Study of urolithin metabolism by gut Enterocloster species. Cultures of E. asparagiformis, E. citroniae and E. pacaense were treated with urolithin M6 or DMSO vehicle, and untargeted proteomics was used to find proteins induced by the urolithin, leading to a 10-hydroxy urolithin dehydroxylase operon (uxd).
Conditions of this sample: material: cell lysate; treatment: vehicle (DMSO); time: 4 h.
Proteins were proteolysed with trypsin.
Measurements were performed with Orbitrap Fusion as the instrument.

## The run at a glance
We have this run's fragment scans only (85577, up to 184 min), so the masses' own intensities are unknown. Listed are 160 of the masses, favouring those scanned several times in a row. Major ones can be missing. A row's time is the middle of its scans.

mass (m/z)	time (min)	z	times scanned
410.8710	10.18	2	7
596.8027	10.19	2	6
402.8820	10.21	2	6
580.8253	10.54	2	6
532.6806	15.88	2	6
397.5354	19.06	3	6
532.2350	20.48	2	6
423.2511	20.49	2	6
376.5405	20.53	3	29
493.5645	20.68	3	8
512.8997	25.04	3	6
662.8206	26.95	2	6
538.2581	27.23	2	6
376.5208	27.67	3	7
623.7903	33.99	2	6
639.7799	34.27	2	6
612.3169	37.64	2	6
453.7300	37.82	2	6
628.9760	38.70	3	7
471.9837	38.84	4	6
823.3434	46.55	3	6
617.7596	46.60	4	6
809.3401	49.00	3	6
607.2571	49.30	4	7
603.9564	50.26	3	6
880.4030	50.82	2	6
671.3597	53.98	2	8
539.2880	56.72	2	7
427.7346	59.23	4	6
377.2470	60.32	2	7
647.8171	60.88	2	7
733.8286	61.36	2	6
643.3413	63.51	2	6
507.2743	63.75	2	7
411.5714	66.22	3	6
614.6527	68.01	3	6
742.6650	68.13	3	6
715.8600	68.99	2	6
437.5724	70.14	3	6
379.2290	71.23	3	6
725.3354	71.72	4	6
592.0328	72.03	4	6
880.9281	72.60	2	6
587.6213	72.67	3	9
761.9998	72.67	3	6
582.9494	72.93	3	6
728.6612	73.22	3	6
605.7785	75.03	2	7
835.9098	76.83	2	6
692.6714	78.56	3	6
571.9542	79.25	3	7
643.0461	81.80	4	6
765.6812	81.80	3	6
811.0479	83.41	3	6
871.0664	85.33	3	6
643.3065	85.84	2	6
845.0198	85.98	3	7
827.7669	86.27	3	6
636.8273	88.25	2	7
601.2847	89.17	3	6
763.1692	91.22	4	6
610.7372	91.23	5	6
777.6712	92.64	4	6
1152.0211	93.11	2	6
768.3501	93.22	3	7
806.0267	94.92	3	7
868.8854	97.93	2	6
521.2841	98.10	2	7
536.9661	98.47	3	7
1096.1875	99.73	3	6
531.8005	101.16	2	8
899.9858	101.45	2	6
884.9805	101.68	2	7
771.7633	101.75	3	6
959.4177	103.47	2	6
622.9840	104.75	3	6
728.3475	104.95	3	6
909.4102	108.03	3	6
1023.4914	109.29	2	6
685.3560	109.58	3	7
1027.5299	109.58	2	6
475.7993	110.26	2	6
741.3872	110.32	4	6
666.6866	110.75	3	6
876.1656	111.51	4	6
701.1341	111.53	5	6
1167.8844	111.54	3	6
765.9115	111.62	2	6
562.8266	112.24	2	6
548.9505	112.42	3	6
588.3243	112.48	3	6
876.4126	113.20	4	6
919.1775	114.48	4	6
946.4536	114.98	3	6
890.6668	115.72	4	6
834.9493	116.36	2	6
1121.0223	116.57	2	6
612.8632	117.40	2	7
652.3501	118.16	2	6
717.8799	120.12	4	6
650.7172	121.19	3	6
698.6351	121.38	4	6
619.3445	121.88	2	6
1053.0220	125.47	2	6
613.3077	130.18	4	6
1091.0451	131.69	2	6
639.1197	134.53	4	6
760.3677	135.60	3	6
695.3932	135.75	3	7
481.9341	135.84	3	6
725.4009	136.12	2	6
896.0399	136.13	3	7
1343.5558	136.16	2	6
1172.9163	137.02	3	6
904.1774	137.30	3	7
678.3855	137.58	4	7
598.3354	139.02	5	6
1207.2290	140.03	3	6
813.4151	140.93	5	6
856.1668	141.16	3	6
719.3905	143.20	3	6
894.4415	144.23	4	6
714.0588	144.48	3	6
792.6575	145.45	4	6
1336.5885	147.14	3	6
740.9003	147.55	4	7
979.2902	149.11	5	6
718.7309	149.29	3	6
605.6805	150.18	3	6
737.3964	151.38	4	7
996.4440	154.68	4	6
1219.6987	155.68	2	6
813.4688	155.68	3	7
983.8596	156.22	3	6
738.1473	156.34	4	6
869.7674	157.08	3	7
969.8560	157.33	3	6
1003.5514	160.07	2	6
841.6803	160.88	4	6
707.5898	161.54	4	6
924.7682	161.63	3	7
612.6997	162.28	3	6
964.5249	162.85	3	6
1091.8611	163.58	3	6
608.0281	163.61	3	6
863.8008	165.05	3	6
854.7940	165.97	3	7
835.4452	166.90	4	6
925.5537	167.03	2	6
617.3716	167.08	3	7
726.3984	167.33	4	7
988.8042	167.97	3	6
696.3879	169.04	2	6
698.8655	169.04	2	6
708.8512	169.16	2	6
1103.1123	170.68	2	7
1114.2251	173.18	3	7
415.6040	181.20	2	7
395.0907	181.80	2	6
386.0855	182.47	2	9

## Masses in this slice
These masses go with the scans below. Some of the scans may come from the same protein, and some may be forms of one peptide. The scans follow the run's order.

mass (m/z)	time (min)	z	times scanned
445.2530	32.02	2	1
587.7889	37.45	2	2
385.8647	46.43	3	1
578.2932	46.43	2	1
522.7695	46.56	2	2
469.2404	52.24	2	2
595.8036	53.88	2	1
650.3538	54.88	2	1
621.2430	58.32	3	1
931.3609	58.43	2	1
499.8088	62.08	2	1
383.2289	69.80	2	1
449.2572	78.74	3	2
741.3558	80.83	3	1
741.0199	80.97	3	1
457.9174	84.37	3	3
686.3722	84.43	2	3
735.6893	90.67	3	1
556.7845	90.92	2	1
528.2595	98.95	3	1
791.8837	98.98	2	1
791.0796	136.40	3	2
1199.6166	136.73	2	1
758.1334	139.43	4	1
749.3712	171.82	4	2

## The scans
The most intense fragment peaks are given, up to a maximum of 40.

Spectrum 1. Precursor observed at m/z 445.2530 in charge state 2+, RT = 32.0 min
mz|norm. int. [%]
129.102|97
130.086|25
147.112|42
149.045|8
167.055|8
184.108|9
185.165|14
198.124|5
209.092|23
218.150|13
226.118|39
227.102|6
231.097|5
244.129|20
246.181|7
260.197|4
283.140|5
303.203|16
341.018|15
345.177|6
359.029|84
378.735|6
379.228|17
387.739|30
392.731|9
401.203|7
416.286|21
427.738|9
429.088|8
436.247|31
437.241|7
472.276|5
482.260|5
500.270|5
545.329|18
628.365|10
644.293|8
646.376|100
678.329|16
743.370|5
Leading candidate: DKTELGVK
Reliability: 0.99
Protein: ABC transporter, substrate-binding protein, family 5 (CLOSTASPAR_00806, C0CV05, [Clostridium] asparagiforme)
Matched peaks: 129.102 -> y1-H2O+ | 130.086 -> y1-NH3+ | 147.112 -> y1+ | 226.118 -> b2-H2O+ | 227.102 -> b2-NH3+ | 231.097 -> internal TE | 244.129 -> b2+ | 246.181 -> y2+ | 303.203 -> y3+ | 345.177 -> b3+ | 378.735 -> y7-H2O++ | 379.228 -> y7-NH3++ | 387.739 -> y7++ | 401.203 -> internal TELG | 416.286 -> y4+ | 436.247 -> p-H2O++ | 472.276 -> internal KTEL | 545.329 -> y5+ | 628.365 -> y6-H2O+ | 646.376 -> y6+

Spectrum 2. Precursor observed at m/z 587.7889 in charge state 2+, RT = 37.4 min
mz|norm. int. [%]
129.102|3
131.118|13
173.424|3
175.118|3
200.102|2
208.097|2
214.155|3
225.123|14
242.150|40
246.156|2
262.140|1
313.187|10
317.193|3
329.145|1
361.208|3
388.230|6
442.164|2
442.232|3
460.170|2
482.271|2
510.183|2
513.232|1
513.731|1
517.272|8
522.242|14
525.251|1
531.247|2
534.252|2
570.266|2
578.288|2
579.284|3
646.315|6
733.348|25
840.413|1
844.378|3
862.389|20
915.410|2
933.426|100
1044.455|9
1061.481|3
Leading candidate: IQAESEEAAAR
Reliability: 0.99
Protein: Putative ATP synthase, subunit E (CLOSTASPAR_06222, C0DAB9, [Clostridium] asparagiforme)
Matched peaks: 175.118 -> y1+ | 200.102 -> internal QA | 214.155 -> a2+ | 225.123 -> b2-NH3+ | 242.150 -> b2+ | 246.156 -> y2+ | 313.187 -> b3+ | 317.193 -> y3+ | 329.145 -> internal QAE | 388.230 -> y4+ | 442.232 -> b4+ | 517.272 -> y5+ | 522.242 -> y10-H2O++ | 531.247 -> y10++ | 646.315 -> y6+ | 733.348 -> y7+ | 844.378 -> y8-H2O+ | 862.389 -> y8+ | 915.410 -> y9-H2O+ | 933.426 -> y9+ | 1044.455 -> y10-NH3+ | 1061.481 -> y10+

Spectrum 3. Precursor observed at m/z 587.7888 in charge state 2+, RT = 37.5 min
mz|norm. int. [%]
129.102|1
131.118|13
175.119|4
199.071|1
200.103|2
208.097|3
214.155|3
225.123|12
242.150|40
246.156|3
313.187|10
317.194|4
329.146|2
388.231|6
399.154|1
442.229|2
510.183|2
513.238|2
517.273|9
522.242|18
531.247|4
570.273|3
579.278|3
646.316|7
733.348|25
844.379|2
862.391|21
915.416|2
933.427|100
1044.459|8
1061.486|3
Same precursor as scan 2 and at about the same time. Recurring here: that scan's y4+, y5+, y6+, y7+, y8+, y9+, y10+ and y10++.
Leading candidate: IQAESEEAAAR
Reliability: 0.99
Protein: Putative ATP synthase, subunit E (CLOSTASPAR_06222, C0DAB9, [Clostridium] asparagiforme)
Matched peaks: 175.119 -> y1+ | 200.103 -> internal QA | 214.155 -> a2+ | 225.123 -> b2-NH3+ | 242.150 -> b2+ | 246.156 -> y2+ | 313.187 -> b3+ | 317.194 -> y3+ | 329.146 -> internal QAE | 388.231 -> y4+ | 442.229 -> b4+ | 517.273 -> y5+ | 522.242 -> y10-H2O++ | 531.247 -> y10++ | 579.278 -> p-NH3++ | 646.316 -> y6+ | 733.348 -> y7+ | 844.379 -> y8-H2O+ | 862.391 -> y8+ | 915.416 -> y9-H2O+ | 933.427 -> y9+ | 1044.459 -> y10-NH3+ | 1061.486 -> y10+

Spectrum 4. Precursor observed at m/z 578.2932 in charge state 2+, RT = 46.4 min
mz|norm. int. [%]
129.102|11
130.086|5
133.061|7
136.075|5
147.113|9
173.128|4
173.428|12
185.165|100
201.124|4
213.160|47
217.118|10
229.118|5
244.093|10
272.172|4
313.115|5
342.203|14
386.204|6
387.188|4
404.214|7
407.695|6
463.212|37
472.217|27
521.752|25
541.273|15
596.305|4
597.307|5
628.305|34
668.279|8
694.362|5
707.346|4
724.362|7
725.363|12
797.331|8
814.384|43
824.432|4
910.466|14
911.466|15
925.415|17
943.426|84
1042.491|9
Leading candidate: LVEWSHQEK
Reliability: 0.99
Protein: ABC transporter, substrate-binding protein, family 5 (CLOSTASPAR_00806, C0CV05, [Clostridium] asparagiforme)
Matched peaks: 129.102 -> y1-H2O+ | 130.086 -> y1-NH3+ | 147.113 -> y1+ | 185.165 -> a2+ | 201.124 -> internal VE-CO | 213.160 -> b2+ | 229.118 -> internal VE | 342.203 -> b3+ | 386.204 -> y3-H2O+ | 387.188 -> y3-NH3+ | 404.214 -> y3+ | 407.695 -> y6++ | 463.212 -> y7-H2O++ | 472.217 -> y7++ | 521.752 -> y8++ | 541.273 -> y4+ | 597.307 -> b5-H2O+ | 628.305 -> y5+ | 814.384 -> y6+ | 925.415 -> y7-H2O+ | 943.426 -> y7+ | 1042.491 -> y8+

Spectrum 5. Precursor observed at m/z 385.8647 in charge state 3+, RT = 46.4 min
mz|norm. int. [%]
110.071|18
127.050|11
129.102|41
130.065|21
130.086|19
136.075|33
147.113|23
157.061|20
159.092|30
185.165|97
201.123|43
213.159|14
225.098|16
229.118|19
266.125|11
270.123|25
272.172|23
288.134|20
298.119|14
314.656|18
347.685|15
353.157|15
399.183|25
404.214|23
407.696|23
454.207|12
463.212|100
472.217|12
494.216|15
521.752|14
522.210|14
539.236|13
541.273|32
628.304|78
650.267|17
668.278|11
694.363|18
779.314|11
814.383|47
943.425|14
The same neutral mass as scan 4, in a different charge state and at about the same time. Recurring here: that scan's y3+, y4+, y5+, y6+, y6++, y7+, y7++ and y8++.
Leading candidate: LVEWSHQEK
Reliability: 0.99
Protein: ABC transporter, substrate-binding protein, family 5 (CLOSTASPAR_00806, C0CV05, [Clostridium] asparagiforme)
Matched peaks: 110.071 -> immonium H | 129.102 -> y1-H2O+ | 130.086 -> y1-NH3+ | 147.113 -> y1+ | 159.092 -> immonium W | 185.165 -> a2+ | 201.123 -> internal VE-CO | 213.159 -> b2+ | 225.098 -> internal SH | 229.118 -> internal VE | 266.125 -> internal HQ | 314.656 -> y5++ | 353.157 -> internal SHQ | 399.183 -> y6-NH3++ | 404.214 -> y3+ | 407.696 -> y6++ | 463.212 -> y7-H2O++ | 472.217 -> y7++ | 521.752 -> y8++ | 539.236 -> internal WSHQ | 541.273 -> y4+ | 628.304 -> y5+ | 814.383 -> y6+ | 943.425 -> y7+

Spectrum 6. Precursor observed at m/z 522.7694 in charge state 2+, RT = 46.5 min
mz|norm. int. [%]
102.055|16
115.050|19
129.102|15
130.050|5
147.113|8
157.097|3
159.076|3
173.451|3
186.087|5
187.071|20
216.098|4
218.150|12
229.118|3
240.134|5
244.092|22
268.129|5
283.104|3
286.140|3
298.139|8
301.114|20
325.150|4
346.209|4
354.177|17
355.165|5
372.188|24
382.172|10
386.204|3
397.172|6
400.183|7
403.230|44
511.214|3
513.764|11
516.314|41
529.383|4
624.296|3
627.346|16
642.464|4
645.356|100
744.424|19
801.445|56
Leading candidate: GGEGVELGQAK
Reliability: 0.99
Protein: ABC transporter, substrate-binding protein, family 5 (CLOSTASPAR_00806, C0CV05, [Clostridium] asparagiforme)
Matched peaks: 102.055 -> immonium E | 115.050 -> b2+ | 129.102 -> y1-H2O+ | 147.113 -> y1+ | 157.097 -> internal GV | 159.076 -> internal GE-CO | 186.087 -> internal GQ | 187.071 -> internal GE | 216.098 -> a3+ | 218.150 -> y2+ | 229.118 -> internal VE | 244.092 -> b3+ | 268.129 -> internal EGV-H2O | 283.104 -> b4-H2O+ | 286.140 -> internal EGV | 301.114 -> b4+ | 346.209 -> y3+ | 372.188 -> a5+ | 382.172 -> b5-H2O+ | 386.204 -> y4-NH3+ | 400.183 -> b5+ | 403.230 -> y4+ | 511.214 -> b6-H2O+ | 513.764 -> p-H2O++ | 516.314 -> y5+ | 624.296 -> b7-H2O+ | 627.346 -> y6-H2O+ | 645.356 -> y6+ | 744.424 -> y7+ | 801.445 -> y8+

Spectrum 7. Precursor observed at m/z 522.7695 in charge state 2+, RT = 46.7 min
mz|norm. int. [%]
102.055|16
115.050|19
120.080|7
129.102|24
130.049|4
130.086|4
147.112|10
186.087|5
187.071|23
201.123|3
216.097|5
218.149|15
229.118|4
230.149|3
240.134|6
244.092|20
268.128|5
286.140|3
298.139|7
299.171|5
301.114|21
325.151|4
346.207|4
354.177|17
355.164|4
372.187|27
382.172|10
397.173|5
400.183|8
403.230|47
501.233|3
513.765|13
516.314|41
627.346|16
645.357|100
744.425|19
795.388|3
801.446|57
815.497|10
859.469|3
The same precursor as scan 6 and at about the same time. The peaks in common include that scan's y1+, y2+, y3+, y4+, y5+, y6+, y7+ and y8+.
Leading candidate: GGEGVELGQAK
Reliability: 0.99
Protein: ABC transporter, substrate-binding protein, family 5 (CLOSTASPAR_00806, C0CV05, [Clostridium] asparagiforme)
Matched peaks: 102.055 -> immonium E | 115.050 -> b2+ | 129.102 -> y1-H2O+ | 130.086 -> y1-NH3+ | 147.112 -> y1+ | 186.087 -> internal GQ | 187.071 -> internal GE | 201.123 -> y2-NH3+ | 216.097 -> a3+ | 218.149 -> y2+ | 229.118 -> internal VE | 244.092 -> b3+ | 268.128 -> internal EGV-H2O | 286.140 -> internal EGV | 299.171 -> internal LGQ | 301.114 -> b4+ | 346.207 -> y3+ | 372.187 -> a5+ | 382.172 -> b5-H2O+ | 400.183 -> b5+ | 403.230 -> y4+ | 513.765 -> p-H2O++ | 516.314 -> y5+ | 627.346 -> y6-H2O+ | 645.357 -> y6+ | 744.425 -> y7+ | 801.446 -> y8+

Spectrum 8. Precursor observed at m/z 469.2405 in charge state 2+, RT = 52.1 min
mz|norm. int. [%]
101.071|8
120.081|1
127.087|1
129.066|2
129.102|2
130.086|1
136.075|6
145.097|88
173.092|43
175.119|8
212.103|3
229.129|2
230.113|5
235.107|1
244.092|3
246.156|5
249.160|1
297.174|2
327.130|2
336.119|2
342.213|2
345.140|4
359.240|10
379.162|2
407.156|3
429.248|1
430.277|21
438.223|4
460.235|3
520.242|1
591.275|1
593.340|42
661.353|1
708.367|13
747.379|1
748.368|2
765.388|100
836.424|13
Leading candidate: TAGDYALAR
Reliability: 0.99
Protein: ABC transporter, substrate-binding protein, family 5 (CLOSTASPAR_00806, C0CV05, [Clostridium] asparagiforme)
Matched peaks: 101.071 -> internal AG-CO | 129.066 -> internal AG | 136.075 -> immonium Y | 145.097 -> a2+ | 173.092 -> b2+ | 175.119 -> y1+ | 212.103 -> b3-H2O+ | 229.129 -> y2-NH3+ | 230.113 -> b3+ | 235.107 -> internal YA | 244.092 -> internal AGD | 246.156 -> y2+ | 297.174 -> y5++ | 327.130 -> b4-H2O+ | 336.119 -> internal GDY | 342.213 -> y3-NH3+ | 345.140 -> b4+ | 359.240 -> y3+ | 407.156 -> internal AGDY | 430.277 -> y4+ | 460.235 -> p-H2O++ | 593.340 -> y5+ | 708.367 -> y6+ | 747.379 -> y7-H2O+ | 748.368 -> y7-NH3+ | 765.388 -> y7+ | 836.424 -> y8+

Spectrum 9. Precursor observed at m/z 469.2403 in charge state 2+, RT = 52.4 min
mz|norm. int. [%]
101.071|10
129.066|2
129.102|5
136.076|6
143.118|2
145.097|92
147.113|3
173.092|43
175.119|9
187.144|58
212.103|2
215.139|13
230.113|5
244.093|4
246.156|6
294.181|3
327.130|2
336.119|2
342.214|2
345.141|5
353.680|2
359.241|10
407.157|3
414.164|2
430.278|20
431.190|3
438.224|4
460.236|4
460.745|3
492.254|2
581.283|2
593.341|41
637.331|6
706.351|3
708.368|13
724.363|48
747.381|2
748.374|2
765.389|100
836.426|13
The same precursor as scan 8 and at about the same time. Shared peaks include that scan's y1+, y2+, y3+, y4+, y5+, y6+, y7+ and y8+.
Leading candidate: TAGDYALAR
Reliability: 0.99
Protein: ABC transporter, substrate-binding protein, family 5 (CLOSTASPAR_00806, C0CV05, [Clostridium] asparagiforme)
Matched peaks: 101.071 -> internal AG-CO | 129.066 -> internal AG | 136.076 -> immonium Y | 145.097 -> a2+ | 173.092 -> b2+ | 175.119 -> y1+ | 212.103 -> b3-H2O+ | 230.113 -> b3+ | 244.093 -> internal AGD | 246.156 -> y2+ | 327.130 -> b4-H2O+ | 336.119 -> internal GDY | 342.214 -> y3-NH3+ | 345.141 -> b4+ | 359.241 -> y3+ | 407.157 -> internal AGDY | 430.278 -> y4+ | 460.236 -> p-H2O++ | 593.341 -> y5+ | 708.368 -> y6+ | 747.381 -> y7-H2O+ | 765.389 -> y7+ | 836.426 -> y8+

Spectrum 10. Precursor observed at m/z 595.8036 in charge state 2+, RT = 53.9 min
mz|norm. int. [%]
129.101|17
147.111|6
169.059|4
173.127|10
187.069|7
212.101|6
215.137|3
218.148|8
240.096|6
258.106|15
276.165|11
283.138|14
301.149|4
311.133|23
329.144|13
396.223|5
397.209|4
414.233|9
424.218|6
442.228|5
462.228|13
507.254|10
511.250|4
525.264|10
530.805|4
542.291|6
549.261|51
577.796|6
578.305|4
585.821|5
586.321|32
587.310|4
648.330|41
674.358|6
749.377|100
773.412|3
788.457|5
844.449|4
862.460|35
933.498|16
Leading candidate: EGAALTVSGETR
Reliability: 0.99
Protein: Putative ATP synthase, subunit E (CLOSTASPAR_06222, C0DAB9, [Clostridium] asparagiforme)
Matched peaks: 169.059 -> b2-H2O+ | 187.069 -> b2+ | 215.137 -> internal LT | 240.096 -> b3-H2O+ | 258.106 -> b3+ | 276.165 -> y2+ | 301.149 -> a4+ | 311.133 -> b4-H2O+ | 329.144 -> b4+ | 414.233 -> a5+ | 424.218 -> b5-H2O+ | 442.228 -> b5+ | 462.228 -> y4+ | 525.264 -> b6-H2O+ | 549.261 -> y5+ | 648.330 -> y6+ | 749.377 -> y7+ | 844.449 -> y8-H2O+ | 862.460 -> y8+ | 933.498 -> y9+

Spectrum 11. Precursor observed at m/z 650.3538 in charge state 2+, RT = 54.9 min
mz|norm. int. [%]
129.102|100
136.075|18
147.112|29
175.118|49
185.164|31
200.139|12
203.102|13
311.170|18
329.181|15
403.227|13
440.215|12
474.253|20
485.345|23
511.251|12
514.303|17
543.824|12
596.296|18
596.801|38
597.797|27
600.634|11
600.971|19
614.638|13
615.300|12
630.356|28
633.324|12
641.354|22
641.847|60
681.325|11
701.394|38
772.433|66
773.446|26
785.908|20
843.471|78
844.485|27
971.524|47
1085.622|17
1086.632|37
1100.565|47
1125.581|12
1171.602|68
Leading candidate: KAEQAAANILDR
Reliability: 0.99
Protein: Putative ATP synthase, subunit E (CLOSTASPAR_06222, C0DAB9, [Clostridium] asparagiforme)
Matched peaks: 175.118 -> y1+ | 200.139 -> b2+ | 311.170 -> b3-H2O+ | 329.181 -> b3+ | 403.227 -> y3+ | 440.215 -> b4-NH3+ | 511.251 -> b5-NH3+ | 630.356 -> y5+ | 701.394 -> y6+ | 772.433 -> y7+ | 843.471 -> y8+ | 971.524 -> y9+ | 1100.565 -> y10+ | 1125.581 -> b11+ | 1171.602 -> y11+

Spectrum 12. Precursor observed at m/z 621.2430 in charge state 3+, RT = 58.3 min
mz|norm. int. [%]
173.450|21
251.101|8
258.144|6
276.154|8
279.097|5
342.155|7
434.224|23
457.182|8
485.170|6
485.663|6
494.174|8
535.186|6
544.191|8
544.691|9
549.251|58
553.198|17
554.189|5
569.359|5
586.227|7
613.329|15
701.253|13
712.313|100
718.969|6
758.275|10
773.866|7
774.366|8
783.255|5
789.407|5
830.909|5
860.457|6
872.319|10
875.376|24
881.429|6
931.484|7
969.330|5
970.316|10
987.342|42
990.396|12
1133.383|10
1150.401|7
Leading candidate: GFHDEDGNDYYDSAEK
Reliability: 0.99
Protein: ABC transporter, substrate-binding protein, family 5 (CLOSTASPAR_00806, C0CV05, [Clostridium] asparagiforme)
Matched peaks: 251.101 -> internal DY-CO | 258.144 -> y2-H2O+ | 276.154 -> y2+ | 279.097 -> internal DY | 342.155 -> b3+ | 434.224 -> y4+ | 457.182 -> b4+ | 485.170 -> b9-H2O++ | 485.663 -> b9-NH3++ | 494.174 -> b9++ | 549.251 -> y5+ | 586.227 -> b5+ | 701.253 -> b6+ | 712.313 -> y6+ | 758.275 -> b7+ | 872.319 -> b8+ | 875.376 -> y7+ | 969.330 -> b9-H2O+ | 970.316 -> b9-NH3+ | 987.342 -> b9+ | 990.396 -> y8+ | 1133.383 -> b10-NH3+ | 1150.401 -> b10+

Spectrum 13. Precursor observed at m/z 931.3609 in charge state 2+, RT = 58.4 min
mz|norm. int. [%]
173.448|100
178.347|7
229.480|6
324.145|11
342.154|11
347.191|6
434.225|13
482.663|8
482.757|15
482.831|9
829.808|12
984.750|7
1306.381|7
Leading candidate: GFHDEDGNDYYDSAEK
Reliability: 0.60
Protein: ABC transporter, substrate-binding protein, family 5 (CLOSTASPAR_00806, C0CV05, [Clostridium] asparagiforme), if the peptide is right
Matched peaks: 324.145 -> b3-H2O+ | 342.154 -> b3+ | 347.191 -> y3+ | 434.225 -> y4+

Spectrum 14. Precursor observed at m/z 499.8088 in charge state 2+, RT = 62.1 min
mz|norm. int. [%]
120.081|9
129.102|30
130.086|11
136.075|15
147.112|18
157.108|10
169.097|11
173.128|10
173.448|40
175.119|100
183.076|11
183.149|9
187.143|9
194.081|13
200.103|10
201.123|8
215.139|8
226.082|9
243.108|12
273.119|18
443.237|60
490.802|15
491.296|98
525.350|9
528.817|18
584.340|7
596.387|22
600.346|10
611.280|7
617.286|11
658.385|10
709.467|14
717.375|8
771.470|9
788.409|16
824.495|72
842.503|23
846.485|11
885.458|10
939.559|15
Leading candidate: RALALAIDR
Reliability: 0.99
Protein: ABC transporter, substrate-binding protein, family 5 (CLOSTASPAR_00806, C0CV05, [Clostridium] asparagiforme)
Matched peaks: 157.108 -> y1-H2O+ | 175.119 -> y1+ | 273.119 -> y2-NH3+ | 490.802 -> p-H2O++ | 491.296 -> p-NH3++ | 525.350 -> b5+ | 596.387 -> b6+ | 658.385 -> y6+ | 709.467 -> b7+ | 771.470 -> y7+ | 824.495 -> b8+ | 842.503 -> y8+

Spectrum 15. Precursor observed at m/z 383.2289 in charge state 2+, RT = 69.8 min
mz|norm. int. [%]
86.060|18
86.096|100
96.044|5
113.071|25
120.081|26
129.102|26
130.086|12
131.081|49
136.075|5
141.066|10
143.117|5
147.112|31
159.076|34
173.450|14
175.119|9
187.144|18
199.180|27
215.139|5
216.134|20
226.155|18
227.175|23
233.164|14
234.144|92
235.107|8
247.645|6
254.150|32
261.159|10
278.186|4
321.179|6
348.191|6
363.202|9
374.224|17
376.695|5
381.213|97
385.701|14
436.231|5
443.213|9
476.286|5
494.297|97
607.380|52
Leading candidate: GTILFSK
Reliability: 0.95
Protein: Putative ATP synthase, subunit E (CLOSTASPAR_06222, C0DAB9, [Clostridium] asparagiforme)
Matched peaks: 86.096 -> immonium L/I | 120.081 -> immonium F | 129.102 -> y1-H2O+ | 130.086 -> y1-NH3+ | 131.081 -> a2+ | 141.066 -> b2-H2O+ | 147.112 -> y1+ | 159.076 -> b2+ | 187.144 -> internal TI-CO | 199.180 -> internal IL-CO | 215.139 -> internal TI | 216.134 -> y2-H2O+ | 227.175 -> internal IL | 233.164 -> internal LF-CO | 234.144 -> y2+ | 235.107 -> internal FS | 254.150 -> b3-H2O+ | 261.159 -> internal LF | 348.191 -> internal LFS | 363.202 -> y3-H2O+ | 374.224 -> p-H2O++ | 381.213 -> y3+ | 476.286 -> y4-H2O+ | 494.297 -> y4+ | 607.380 -> y5+

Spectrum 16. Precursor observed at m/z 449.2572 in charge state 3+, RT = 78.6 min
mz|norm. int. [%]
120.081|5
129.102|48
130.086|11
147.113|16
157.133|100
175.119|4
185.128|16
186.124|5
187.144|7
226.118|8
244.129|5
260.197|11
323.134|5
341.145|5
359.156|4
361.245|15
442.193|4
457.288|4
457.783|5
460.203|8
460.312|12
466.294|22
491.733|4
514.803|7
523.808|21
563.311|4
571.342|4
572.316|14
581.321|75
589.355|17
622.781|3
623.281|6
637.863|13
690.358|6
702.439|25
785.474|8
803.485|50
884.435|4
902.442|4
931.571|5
Leading candidate: AIDDKTLEVTLK
Reliability: 0.99
Protein: ABC transporter, substrate-binding protein, family 5 (CLOSTASPAR_00806, C0CV05, [Clostridium] asparagiforme)
Matched peaks: 129.102 -> y1-H2O+ | 130.086 -> y1-NH3+ | 147.113 -> y1+ | 157.133 -> a2+ | 185.128 -> b2+ | 244.129 -> internal DK | 260.197 -> y2+ | 359.156 -> internal DDK | 361.245 -> y3+ | 457.288 -> y8-H2O++ | 457.783 -> y8-NH3++ | 460.203 -> internal DDKT | 460.312 -> y4+ | 466.294 -> y8++ | 514.803 -> y9-H2O++ | 523.808 -> y9++ | 571.342 -> y5-H2O+ | 572.316 -> y10-H2O++ | 581.321 -> y10++ | 589.355 -> y5+ | 637.863 -> y11++ | 702.439 -> y6+ | 785.474 -> y7-H2O+ | 803.485 -> y7+

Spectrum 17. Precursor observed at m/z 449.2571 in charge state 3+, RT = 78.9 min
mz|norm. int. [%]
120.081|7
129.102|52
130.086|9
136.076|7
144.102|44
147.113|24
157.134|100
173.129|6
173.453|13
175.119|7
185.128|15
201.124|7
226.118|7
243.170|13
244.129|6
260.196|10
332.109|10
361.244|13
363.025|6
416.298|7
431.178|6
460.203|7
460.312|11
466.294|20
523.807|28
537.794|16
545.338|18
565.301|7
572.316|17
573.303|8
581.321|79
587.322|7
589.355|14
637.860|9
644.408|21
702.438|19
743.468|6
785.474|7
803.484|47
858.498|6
The same precursor as scan 16 and at about the same time. Shared peaks include that scan's y4+, y5+, y6+, y7+, y8++, y9++, y10++ and y11++.
Leading candidate: AIDDKTLEVTLK
Reliability: 0.99
Protein: ABC transporter, substrate-binding protein, family 5 (CLOSTASPAR_00806, C0CV05, [Clostridium] asparagiforme)
Matched peaks: 129.102 -> y1-H2O+ | 130.086 -> y1-NH3+ | 147.113 -> y1+ | 157.134 -> a2+ | 173.129 -> internal VT-CO | 185.128 -> b2+ | 201.124 -> internal VT | 243.170 -> y2-NH3+ | 244.129 -> internal DK | 260.196 -> y2+ | 361.244 -> y3+ | 460.203 -> internal DDKT | 460.312 -> y4+ | 466.294 -> y8++ | 523.807 -> y9++ | 572.316 -> y10-H2O++ | 581.321 -> y10++ | 589.355 -> y5+ | 637.860 -> y11++ | 702.438 -> y6+ | 785.474 -> y7-H2O+ | 803.484 -> y7+

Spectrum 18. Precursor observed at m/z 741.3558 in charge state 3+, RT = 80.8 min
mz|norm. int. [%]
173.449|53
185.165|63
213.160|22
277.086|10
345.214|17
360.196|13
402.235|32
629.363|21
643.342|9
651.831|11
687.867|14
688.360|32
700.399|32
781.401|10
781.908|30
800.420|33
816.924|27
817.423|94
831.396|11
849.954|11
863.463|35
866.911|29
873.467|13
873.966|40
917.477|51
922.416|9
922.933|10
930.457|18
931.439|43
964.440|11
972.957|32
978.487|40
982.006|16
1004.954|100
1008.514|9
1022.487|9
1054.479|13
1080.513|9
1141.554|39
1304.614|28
Leading candidate: IVM(ox)EANDKYYDYANLGPTK at M+1
Reliability: 0.99
Protein: ABC transporter, substrate-binding protein, family 5 (CLOSTASPAR_00806, C0CV05, [Clostridium] asparagiforme)
Matched peaks: 185.165 -> a2+ | 213.160 -> b2+ | 277.086 -> internal M(ox)E | 345.214 -> y3+ | 360.196 -> b3+ | 402.235 -> y4+ | 629.363 -> y6+ | 700.399 -> y7+ | 831.396 -> y14++ | 863.463 -> y8+ | 866.911 -> y15++ | 931.439 -> y16++ | 972.957 -> y17-CH4SO++ | 978.487 -> y9+ | 1004.954 -> y17++ | 1022.487 -> y18-CH4SO++ | 1054.479 -> y18++ | 1080.513 -> b9+ | 1141.554 -> y10+ | 1304.614 -> y11+

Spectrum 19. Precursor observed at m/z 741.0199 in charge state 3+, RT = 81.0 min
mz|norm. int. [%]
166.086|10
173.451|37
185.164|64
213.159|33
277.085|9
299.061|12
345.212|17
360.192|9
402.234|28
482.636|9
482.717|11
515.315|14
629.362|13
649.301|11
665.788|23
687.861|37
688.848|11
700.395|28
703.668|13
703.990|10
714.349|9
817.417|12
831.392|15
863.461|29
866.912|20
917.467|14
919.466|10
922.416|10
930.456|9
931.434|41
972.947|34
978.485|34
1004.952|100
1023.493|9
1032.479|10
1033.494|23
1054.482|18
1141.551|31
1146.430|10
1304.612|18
Leading candidate: IVM(ox)EANDKYYDYANLGPTK
Reliability: 0.99
Protein: ABC transporter, substrate-binding protein, family 5 (CLOSTASPAR_00806, C0CV05, [Clostridium] asparagiforme)
Matched peaks: 185.164 -> a2+ | 213.159 -> b2+ | 277.085 -> internal M(ox)E | 345.212 -> y3+ | 360.192 -> b3+ | 402.234 -> y4+ | 515.315 -> y5+ | 629.362 -> y6+ | 700.395 -> y7+ | 831.392 -> y14++ | 863.461 -> y8+ | 866.912 -> y15++ | 922.416 -> y16-H2O++ | 931.434 -> y16++ | 972.947 -> y17-CH4SO++ | 978.485 -> y9+ | 1004.952 -> y17++ | 1054.482 -> y18++ | 1141.551 -> y10+ | 1304.612 -> y11+

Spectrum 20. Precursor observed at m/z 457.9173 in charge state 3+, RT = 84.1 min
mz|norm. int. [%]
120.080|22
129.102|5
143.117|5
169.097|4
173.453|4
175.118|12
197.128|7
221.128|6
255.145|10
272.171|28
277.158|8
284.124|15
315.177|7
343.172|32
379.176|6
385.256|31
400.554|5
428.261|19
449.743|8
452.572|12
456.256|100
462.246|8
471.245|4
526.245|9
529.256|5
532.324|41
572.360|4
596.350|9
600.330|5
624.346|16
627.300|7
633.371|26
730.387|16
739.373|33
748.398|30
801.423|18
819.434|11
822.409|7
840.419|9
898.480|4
Leading candidate: RGEIPADTFLPR
Reliability: 0.99
Protein: ABC transporter, substrate-binding protein, family 5 (CLOSTASPAR_00806, C0CV05, [Clostridium] asparagiforme)
Matched peaks: 120.080 -> immonium F | 169.097 -> internal PA | 175.118 -> y1+ | 255.145 -> y2-NH3+ | 272.171 -> y2+ | 277.158 -> b5++ | 284.124 -> internal PAD | 315.177 -> a3+ | 343.172 -> b3+ | 385.256 -> y3+ | 428.261 -> a4+ | 449.743 -> y8-H2O++ | 456.256 -> b4+ | 532.324 -> y4+ | 596.350 -> a6+ | 624.346 -> b6+ | 633.371 -> y5+ | 730.387 -> y6-H2O+ | 739.373 -> b7+ | 748.398 -> y6+ | 801.423 -> y7-H2O+ | 819.434 -> y7+ | 822.409 -> b8-H2O+ | 840.419 -> b8+ | 898.480 -> y8-H2O+

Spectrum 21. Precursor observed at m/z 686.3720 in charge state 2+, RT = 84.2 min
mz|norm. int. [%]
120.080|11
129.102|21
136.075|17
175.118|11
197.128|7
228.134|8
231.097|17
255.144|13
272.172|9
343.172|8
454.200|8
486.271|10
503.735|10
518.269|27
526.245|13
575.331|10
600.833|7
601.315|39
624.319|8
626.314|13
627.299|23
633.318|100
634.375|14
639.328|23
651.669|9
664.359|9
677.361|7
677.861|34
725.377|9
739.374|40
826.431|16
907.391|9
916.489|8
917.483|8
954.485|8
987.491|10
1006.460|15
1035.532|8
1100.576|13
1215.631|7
The same neutral mass as scan 20, at another charge and at about the same time. Shared peaks include scan 20's b3+, b7+, y1+ and y2+.
Leading candidate: RGEIPADTFLPR
Reliability: 0.99
Protein: ABC transporter, substrate-binding protein, family 5 (CLOSTASPAR_00806, C0CV05, [Clostridium] asparagiforme)
Matched peaks: 120.080 -> immonium F | 175.118 -> y1+ | 255.144 -> y2-NH3+ | 272.172 -> y2+ | 343.172 -> b3+ | 677.361 -> p-H2O++ | 677.861 -> p-NH3++ | 739.374 -> b7+ | 916.489 -> y8+ | 987.491 -> b9+ | 1100.576 -> b10+ | 1215.631 -> y11+
Probably co-isolated: AGSDERYQVVQTVTGGYTK, 3+, precursor 687.01. Ions: 626.314 -> y6+ | 826.431 -> y8+ | 907.391 -> b8+ | 954.485 -> y9+ | 1006.460 -> b9+

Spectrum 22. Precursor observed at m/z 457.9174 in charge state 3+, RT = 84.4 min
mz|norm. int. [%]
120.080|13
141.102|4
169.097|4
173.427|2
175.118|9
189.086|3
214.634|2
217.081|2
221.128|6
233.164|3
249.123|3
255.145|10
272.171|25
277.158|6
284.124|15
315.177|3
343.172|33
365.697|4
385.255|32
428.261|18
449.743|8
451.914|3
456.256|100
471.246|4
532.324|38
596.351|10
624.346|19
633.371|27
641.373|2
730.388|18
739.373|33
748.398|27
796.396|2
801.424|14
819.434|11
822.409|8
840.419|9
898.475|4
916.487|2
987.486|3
The same precursor as scan 20 and at about the same time. Recurring here: that scan's b8+, y1+, y2+, y3+, y4+, y5+, y6+ and y7+.
Leading candidate: RGEIPADTFLPR
Reliability: 0.99
Protein: ABC transporter, substrate-binding protein, family 5 (CLOSTASPAR_00806, C0CV05, [Clostridium] asparagiforme)
Matched peaks: 120.080 -> immonium F | 141.102 -> internal PA-CO | 169.097 -> internal PA | 175.118 -> y1+ | 189.086 -> internal DT-CO | 217.081 -> internal DT | 221.128 -> internal TF-CO | 249.123 -> internal TF | 255.145 -> y2-NH3+ | 272.171 -> y2+ | 277.158 -> b5++ | 284.124 -> internal PAD | 315.177 -> a3+ | 343.172 -> b3+ | 365.697 -> y6-H2O++ | 385.255 -> y3+ | 428.261 -> a4+ | 449.743 -> y8-H2O++ | 451.914 -> p-H2O+++ | 456.256 -> b4+ | 532.324 -> y4+ | 596.351 -> a6+ | 624.346 -> b6+ | 633.371 -> y5+ | 730.388 -> y6-H2O+ | 739.373 -> b7+ | 748.398 -> y6+ | 801.424 -> y7-H2O+ | 819.434 -> y7+ | 822.409 -> b8-H2O+ | 840.419 -> b8+ | 898.475 -> y8-H2O+ | 916.487 -> y8+ | 987.486 -> b9+

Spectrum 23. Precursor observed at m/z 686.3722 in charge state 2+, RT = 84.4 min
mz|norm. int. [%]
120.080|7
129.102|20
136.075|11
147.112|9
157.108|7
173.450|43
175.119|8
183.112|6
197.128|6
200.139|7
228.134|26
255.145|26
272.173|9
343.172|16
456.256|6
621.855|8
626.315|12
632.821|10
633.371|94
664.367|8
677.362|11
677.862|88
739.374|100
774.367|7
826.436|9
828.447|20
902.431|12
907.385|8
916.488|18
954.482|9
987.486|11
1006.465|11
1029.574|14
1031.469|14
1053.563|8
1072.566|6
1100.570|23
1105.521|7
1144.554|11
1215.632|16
Same neutral mass as scan 20, in a different charge state and at about the same time. The peaks in common include scan 20's b3+, b4+, b7+, y1+, y2+ and y5+.
Leading candidate: RGEIPADTFLPR
Reliability: 0.99
Protein: ABC transporter, substrate-binding protein, family 5 (CLOSTASPAR_00806, C0CV05, [Clostridium] asparagiforme)
Matched peaks: 120.080 -> immonium F | 157.108 -> y1-H2O+ | 175.119 -> y1+ | 255.145 -> y2-NH3+ | 272.173 -> y2+ | 343.172 -> b3+ | 456.256 -> b4+ | 633.371 -> y5+ | 677.362 -> p-H2O++ | 677.862 -> p-NH3++ | 739.374 -> b7+ | 916.488 -> y8+ | 987.486 -> b9+ | 1029.574 -> y9+ | 1100.570 -> b10+ | 1215.632 -> y11+
Probably co-isolated: AGSDERYQVVQTVTGGYTK, 3+, precursor 687.01. Ions: 147.112 -> y1+ | 626.315 -> y6+ | 826.436 -> y8+ | 907.385 -> b8+ | 954.482 -> y9+ | 1006.465 -> b9+ | 1053.563 -> y10+ | 1105.521 -> b10+

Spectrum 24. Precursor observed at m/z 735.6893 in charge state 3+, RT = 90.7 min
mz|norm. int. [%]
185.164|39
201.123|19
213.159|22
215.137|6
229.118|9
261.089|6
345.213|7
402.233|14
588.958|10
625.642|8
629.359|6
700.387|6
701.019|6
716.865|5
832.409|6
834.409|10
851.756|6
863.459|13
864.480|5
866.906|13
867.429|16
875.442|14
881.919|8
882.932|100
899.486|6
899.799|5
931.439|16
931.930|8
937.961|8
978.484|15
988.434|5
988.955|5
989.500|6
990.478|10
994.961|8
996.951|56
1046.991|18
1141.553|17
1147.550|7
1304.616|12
Compared with scan 19, this peptide measures about 15.99 Da lighter. Shared peaks include that scan's y6+, y7+, y8+, y9+, y10+, y11+, y15++ and y16++. Moved by the same mass, divided by the ion's charge: scan 19's y17++ to 996.951.
Leading candidate: IVMEANDKYYDYANLGPTK
Reliability: 0.99
Protein: ABC transporter, substrate-binding protein, family 5 (CLOSTASPAR_00806, C0CV05, [Clostridium] asparagiforme)
Matched peaks: 185.164 -> a2+ | 213.159 -> b2+ | 261.089 -> internal ME | 345.213 -> y3+ | 402.233 -> y4+ | 629.359 -> y6+ | 700.387 -> y7+ | 716.865 -> y12++ | 863.459 -> y8+ | 866.906 -> y15++ | 931.439 -> y16++ | 978.484 -> y9+ | 988.434 -> y17-NH3++ | 996.951 -> y17++ | 1141.553 -> y10+ | 1304.616 -> y11+

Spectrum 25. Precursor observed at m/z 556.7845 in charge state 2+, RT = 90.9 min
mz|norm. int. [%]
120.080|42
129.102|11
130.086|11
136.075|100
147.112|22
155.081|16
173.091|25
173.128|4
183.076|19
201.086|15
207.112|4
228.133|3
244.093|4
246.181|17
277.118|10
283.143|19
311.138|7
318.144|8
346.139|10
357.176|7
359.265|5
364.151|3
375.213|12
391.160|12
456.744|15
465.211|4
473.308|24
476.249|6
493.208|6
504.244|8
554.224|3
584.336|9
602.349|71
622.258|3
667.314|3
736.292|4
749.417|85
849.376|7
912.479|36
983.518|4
Leading candidate: EAYFENIVK
Reliability: 0.99
Protein: Putative ATP synthase, subunit E (CLOSTASPAR_06222, C0DAB9, [Clostridium] asparagiforme)
Matched peaks: 120.080 -> immonium F | 129.102 -> y1-H2O+ | 130.086 -> y1-NH3+ | 136.075 -> immonium Y | 147.112 -> y1+ | 173.091 -> a2+ | 183.076 -> b2-H2O+ | 201.086 -> b2+ | 228.133 -> internal NI | 244.093 -> internal EN | 246.181 -> y2+ | 277.118 -> internal FE | 283.143 -> internal YF-CO | 311.138 -> internal YF | 346.139 -> b3-H2O+ | 357.176 -> internal ENI | 359.265 -> y3+ | 364.151 -> b3+ | 375.213 -> y6++ | 391.160 -> internal FEN | 456.744 -> y7++ | 473.308 -> y4+ | 493.208 -> b4-H2O+ | 504.244 -> internal FENI | 554.224 -> internal YFEN | 584.336 -> y5-H2O+ | 602.349 -> y5+ | 736.292 -> b6-H2O+ | 749.417 -> y6+ | 849.376 -> b7-H2O+ | 912.479 -> y7+ | 983.518 -> y8+

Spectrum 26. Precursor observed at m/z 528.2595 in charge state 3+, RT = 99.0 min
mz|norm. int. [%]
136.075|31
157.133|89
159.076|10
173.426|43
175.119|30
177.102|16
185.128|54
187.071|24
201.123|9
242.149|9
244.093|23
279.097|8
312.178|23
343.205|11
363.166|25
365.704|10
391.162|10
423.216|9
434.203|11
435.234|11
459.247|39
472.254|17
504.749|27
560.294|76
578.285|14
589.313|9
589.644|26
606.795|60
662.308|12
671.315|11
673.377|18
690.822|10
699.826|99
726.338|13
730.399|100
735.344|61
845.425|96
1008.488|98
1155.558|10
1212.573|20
Leading candidate: LAGEGFYDGLTFHR
Reliability: 0.99
Protein: Peptidyl-prolyl cis-trans isomerase (CLOSTASPAR_01643, C0CXC2, [Clostridium] asparagiforme)
Matched peaks: 136.075 -> immonium Y | 157.133 -> a2+ | 159.076 -> internal GE-CO | 175.119 -> y1+ | 185.128 -> b2+ | 187.071 -> internal GE | 242.149 -> b3+ | 244.093 -> internal GEG | 279.097 -> internal YD | 312.178 -> y2+ | 365.704 -> y6++ | 391.162 -> internal GEGF | 423.216 -> y7++ | 459.247 -> y3+ | 504.749 -> y8++ | 560.294 -> y4+ | 578.285 -> y9++ | 606.795 -> y10++ | 662.308 -> y11-H2O++ | 671.315 -> y11++ | 673.377 -> y5+ | 690.822 -> y12-H2O++ | 699.826 -> y12++ | 726.338 -> y13-H2O++ | 730.399 -> y6+ | 735.344 -> y13++ | 845.425 -> y7+ | 1008.488 -> y8+ | 1155.558 -> y9+ | 1212.573 -> y10+

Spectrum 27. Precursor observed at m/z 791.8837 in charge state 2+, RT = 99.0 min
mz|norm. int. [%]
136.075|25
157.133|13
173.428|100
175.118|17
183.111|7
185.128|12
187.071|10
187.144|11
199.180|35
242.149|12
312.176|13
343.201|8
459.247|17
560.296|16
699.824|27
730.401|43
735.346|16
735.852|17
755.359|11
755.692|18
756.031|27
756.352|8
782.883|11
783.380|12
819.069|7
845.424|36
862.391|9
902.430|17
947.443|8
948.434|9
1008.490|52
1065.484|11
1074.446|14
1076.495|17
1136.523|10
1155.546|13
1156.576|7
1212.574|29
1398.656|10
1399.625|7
The same neutral mass as scan 26, in a different charge state and at about the same time. The peaks in common include scan 26's y4+, y6+, y7+, y8+, y9+, y10+, y12++ and y13++.
Leading candidate: LAGEGFYDGLTFHR
Reliability: 0.99
Protein: Peptidyl-prolyl cis-trans isomerase (CLOSTASPAR_01643, C0CXC2, [Clostridium] asparagiforme)
Matched peaks: 136.075 -> immonium Y | 157.133 -> a2+ | 175.118 -> y1+ | 185.128 -> b2+ | 187.071 -> internal GE | 242.149 -> b3+ | 312.176 -> y2+ | 459.247 -> y3+ | 560.296 -> y4+ | 699.824 -> y12++ | 730.401 -> y6+ | 735.346 -> y13++ | 735.852 -> y13++ isotope | 782.883 -> p-H2O++ | 783.380 -> p-NH3++ | 845.424 -> y7+ | 1008.490 -> y8+ | 1155.546 -> y9+ | 1212.574 -> y10+ | 1398.656 -> y12+

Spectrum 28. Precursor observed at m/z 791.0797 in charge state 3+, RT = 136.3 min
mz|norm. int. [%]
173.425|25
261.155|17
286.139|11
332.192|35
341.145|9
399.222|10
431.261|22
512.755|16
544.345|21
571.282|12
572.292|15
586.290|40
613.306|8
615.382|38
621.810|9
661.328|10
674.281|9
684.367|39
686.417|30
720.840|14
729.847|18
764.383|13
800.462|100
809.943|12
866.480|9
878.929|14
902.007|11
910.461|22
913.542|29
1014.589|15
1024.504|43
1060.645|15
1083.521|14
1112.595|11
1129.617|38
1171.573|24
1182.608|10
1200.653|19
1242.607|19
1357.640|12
Leading candidate: ADLDRLPENFADTLNAALVAGGK
Reliability: 0.99
Protein: Putative ATP synthase, subunit E (CLOSTASPAR_06222, C0DAB9, [Clostridium] asparagiforme)
Matched peaks: 261.155 -> y3+ | 332.192 -> y4+ | 341.145 -> internal PEN | 431.261 -> y5+ | 512.755 -> b9++ | 544.345 -> y6+ | 571.282 -> b5+ | 586.290 -> b10++ | 615.382 -> y7+ | 621.810 -> b11++ | 674.281 -> internal PENFAD | 684.367 -> b6+ | 686.417 -> y8+ | 720.840 -> b13-H2O++ | 729.847 -> b13++ | 800.462 -> y9+ | 878.929 -> b16++ | 910.461 -> b8+ | 913.542 -> y10+ | 1014.589 -> y11+ | 1024.504 -> b9+ | 1112.595 -> y12-NH3+ | 1129.617 -> y12+ | 1171.573 -> b10+ | 1200.653 -> y13+ | 1242.607 -> b11+ | 1357.640 -> b12+

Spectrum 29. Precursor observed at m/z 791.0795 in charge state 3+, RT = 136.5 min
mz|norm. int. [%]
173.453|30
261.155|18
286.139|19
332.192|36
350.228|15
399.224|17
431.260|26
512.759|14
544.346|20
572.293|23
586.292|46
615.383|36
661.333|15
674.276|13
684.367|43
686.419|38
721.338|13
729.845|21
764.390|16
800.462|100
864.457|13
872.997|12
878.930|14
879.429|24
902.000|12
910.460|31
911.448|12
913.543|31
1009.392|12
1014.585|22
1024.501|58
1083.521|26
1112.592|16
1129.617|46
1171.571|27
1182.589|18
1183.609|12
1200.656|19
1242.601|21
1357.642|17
The same precursor as scan 28 and at about the same time. Shared peaks include scan 28's y6+, y7+, y8+, y9+, y10+, y11+, y12+ and y13+.
Leading candidate: ADLDRLPENFADTLNAALVAGGK
Reliability: 0.99
Protein: Putative ATP synthase, subunit E (CLOSTASPAR_06222, C0DAB9, [Clostridium] asparagiforme)
Matched peaks: 261.155 -> y3+ | 332.192 -> y4+ | 431.260 -> y5+ | 512.759 -> b9++ | 544.346 -> y6+ | 586.292 -> b10++ | 615.383 -> y7+ | 674.276 -> internal PENFAD | 684.367 -> b6+ | 686.419 -> y8+ | 721.338 -> b13-NH3++ | 729.845 -> b13++ | 764.390 -> b7-NH3+ | 800.462 -> y9+ | 878.930 -> b16++ | 879.429 -> b16++ isotope | 910.460 -> b8+ | 913.543 -> y10+ | 1014.585 -> y11+ | 1024.501 -> b9+ | 1112.592 -> y12-NH3+ | 1129.617 -> y12+ | 1171.571 -> b10+ | 1200.656 -> y13+ | 1242.601 -> b11+ | 1357.642 -> b12+

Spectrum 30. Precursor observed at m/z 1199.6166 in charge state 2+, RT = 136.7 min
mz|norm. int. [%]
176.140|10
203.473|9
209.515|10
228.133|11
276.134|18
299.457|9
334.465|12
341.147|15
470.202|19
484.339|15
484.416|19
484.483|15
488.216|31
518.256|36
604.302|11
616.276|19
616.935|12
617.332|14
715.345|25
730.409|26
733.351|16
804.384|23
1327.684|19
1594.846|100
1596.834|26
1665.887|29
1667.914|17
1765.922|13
Leading candidate: EAGTFQVAPVAGTYYILVNAEGK
Reliability: 0.90
Protein: ABC transporter, substrate-binding protein, family 5 (CLOSTASPAR_00806, C0CV05, [Clostridium] asparagiforme)
Matched peaks: 228.133 -> internal QV | 276.134 -> internal FQ | 341.147 -> b4-H2O+ | 488.216 -> b5-H2O+ | 518.256 -> y5+ | 616.276 -> b6-H2O+ | 617.332 -> y6+ | 715.345 -> b7-H2O+ | 730.409 -> y7+ | 733.351 -> b7+ | 804.384 -> b8+ | 1327.684 -> y12+ | 1594.846 -> y15+ | 1665.887 -> y16+

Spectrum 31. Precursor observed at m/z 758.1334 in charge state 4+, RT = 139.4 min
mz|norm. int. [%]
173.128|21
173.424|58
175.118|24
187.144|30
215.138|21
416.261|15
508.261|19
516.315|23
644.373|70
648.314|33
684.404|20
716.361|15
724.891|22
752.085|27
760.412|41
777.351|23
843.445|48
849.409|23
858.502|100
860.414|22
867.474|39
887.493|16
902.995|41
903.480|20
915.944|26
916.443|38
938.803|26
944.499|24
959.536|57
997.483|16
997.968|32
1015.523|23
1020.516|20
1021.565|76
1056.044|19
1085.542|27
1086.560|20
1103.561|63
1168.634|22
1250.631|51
Leading candidate: TLEAAKAEAEAILQNAREEAAAEC[+58.0055]AAIGR at M+1
Reliability: 0.65
Runners-up: TLEAAKAEAEAILQN[+0.9840]AREEAAAEC[+58.0055]AAIGR (0.10); TLEAAKAEAEAILQ[+0.9840]NAREEAAAEC[+58.0055]AAIGR (0.05)
A deamidated peptide is hard to tell from a heavier isotope of the unmodified one.
Protein: Putative ATP synthase, subunit E (CLOSTASPAR_06222, C0DAB9, [Clostridium] asparagiforme)
Matched peaks (first sequence): 175.118 -> y1+ | 187.144 -> a2+ | 215.138 -> b2+ | 416.261 -> y4+ | 648.314 -> y6+ | 777.351 -> y7+ | 915.944 -> y17++ | 916.443 -> y17++ isotope | 938.803 -> y27+++ | 997.483 -> b10-NH3+ | 1085.542 -> b11+

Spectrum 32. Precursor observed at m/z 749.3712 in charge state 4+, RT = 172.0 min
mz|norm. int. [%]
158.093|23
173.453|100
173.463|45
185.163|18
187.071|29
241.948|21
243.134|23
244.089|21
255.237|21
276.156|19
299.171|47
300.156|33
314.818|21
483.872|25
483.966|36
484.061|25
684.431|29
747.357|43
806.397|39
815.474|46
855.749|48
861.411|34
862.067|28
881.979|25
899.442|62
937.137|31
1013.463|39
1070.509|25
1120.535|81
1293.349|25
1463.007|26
Leading candidate: none found

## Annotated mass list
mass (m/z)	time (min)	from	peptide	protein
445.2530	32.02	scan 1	DKTELGVK	ABC transporter, substrate-binding protein, family 5 (C0CV05)
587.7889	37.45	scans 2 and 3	IQAESEEAAAR	Putative ATP synthase, subunit E (C0DAB9)
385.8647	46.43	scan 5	LVEWSHQEK	ABC transporter, substrate-binding protein, family 5 (C0CV05)
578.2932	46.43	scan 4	LVEWSHQEK	ABC transporter, substrate-binding protein, family 5 (C0CV05)
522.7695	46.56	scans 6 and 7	GGEGVELGQAK	ABC transporter, substrate-binding protein, family 5 (C0CV05)
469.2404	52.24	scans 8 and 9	TAGDYALAR	ABC transporter, substrate-binding protein, family 5 (C0CV05)
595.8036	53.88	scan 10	EGAALTVSGETR	Putative ATP synthase, subunit E (C0DAB9)
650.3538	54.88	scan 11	KAEQAAANILDR	Putative ATP synthase, subunit E (C0DAB9)
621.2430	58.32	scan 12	GFHDEDGNDYYDSAEK	ABC transporter, substrate-binding protein, family 5 (C0CV05)
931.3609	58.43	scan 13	GFHDEDGNDYYDSAEK (uncertain)	ABC transporter, substrate-binding protein, family 5 (C0CV05), if the peptide is right
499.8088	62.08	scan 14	RALALAIDR	ABC transporter, substrate-binding protein, family 5 (C0CV05)
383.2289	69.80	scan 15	GTILFSK	Putative ATP synthase, subunit E (C0DAB9)
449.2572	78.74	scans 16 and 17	AIDDKTLEVTLK	ABC transporter, substrate-binding protein, family 5 (C0CV05)
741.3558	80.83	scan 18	IVM(ox)EANDKYYDYANLGPTK at M+1	ABC transporter, substrate-binding protein, family 5 (C0CV05)
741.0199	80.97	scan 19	IVM(ox)EANDKYYDYANLGPTK	ABC transporter, substrate-binding protein, family 5 (C0CV05)
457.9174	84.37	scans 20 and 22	RGEIPADTFLPR	ABC transporter, substrate-binding protein, family 5 (C0CV05)
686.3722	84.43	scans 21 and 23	RGEIPADTFLPR	ABC transporter, substrate-binding protein, family 5 (C0CV05)
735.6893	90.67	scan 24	IVMEANDKYYDYANLGPTK	ABC transporter, substrate-binding protein, family 5 (C0CV05)
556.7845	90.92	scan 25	EAYFENIVK	Putative ATP synthase, subunit E (C0DAB9)
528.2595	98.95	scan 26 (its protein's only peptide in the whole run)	LAGEGFYDGLTFHR	Peptidyl-prolyl cis-trans isomerase (C0CXC2) (rests on one peptide)
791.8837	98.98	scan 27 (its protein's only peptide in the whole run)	LAGEGFYDGLTFHR	Peptidyl-prolyl cis-trans isomerase (C0CXC2) (rests on one peptide)
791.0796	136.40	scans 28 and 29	ADLDRLPENFADTLNAALVAGGK	Putative ATP synthase, subunit E (C0DAB9)
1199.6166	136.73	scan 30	EAGTFQVAPVAGTYYILVNAEGK	ABC transporter, substrate-binding protein, family 5 (C0CV05)
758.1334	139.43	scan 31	TLEAAKAEAEAILQNAREEAAAEC[+58.0055]AAIGR at M+1 (uncertain)	Putative ATP synthase, subunit E (C0DAB9)
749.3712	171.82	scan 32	not assigned	-

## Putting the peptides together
- Scans 1, 4, 5, 6, 7, 8, 9, 12, 14, 16, 17, 18, 19, 20, 21, 22, 23, 24 and 30: 10 peptides of ABC transporter, substrate-binding protein, family 5 (CLOSTASPAR_00806, C0CV05, [Clostridium] asparagiforme). These scans cover residues 96-106, 171-190, 235-262, 299-321, 334-342, 352-379 and 455-463 of its 564 residues. Scan 13 may belong here too.
- Scans 2, 3, 10, 11, 15, 25, 28, 29 and 31: 7 peptides of Putative ATP synthase, subunit E (CLOSTASPAR_06222, C0DAB9, [Clostridium] asparagiforme). These scans cover residues 11-62, 100-108 and 119-160 of its 202 residues.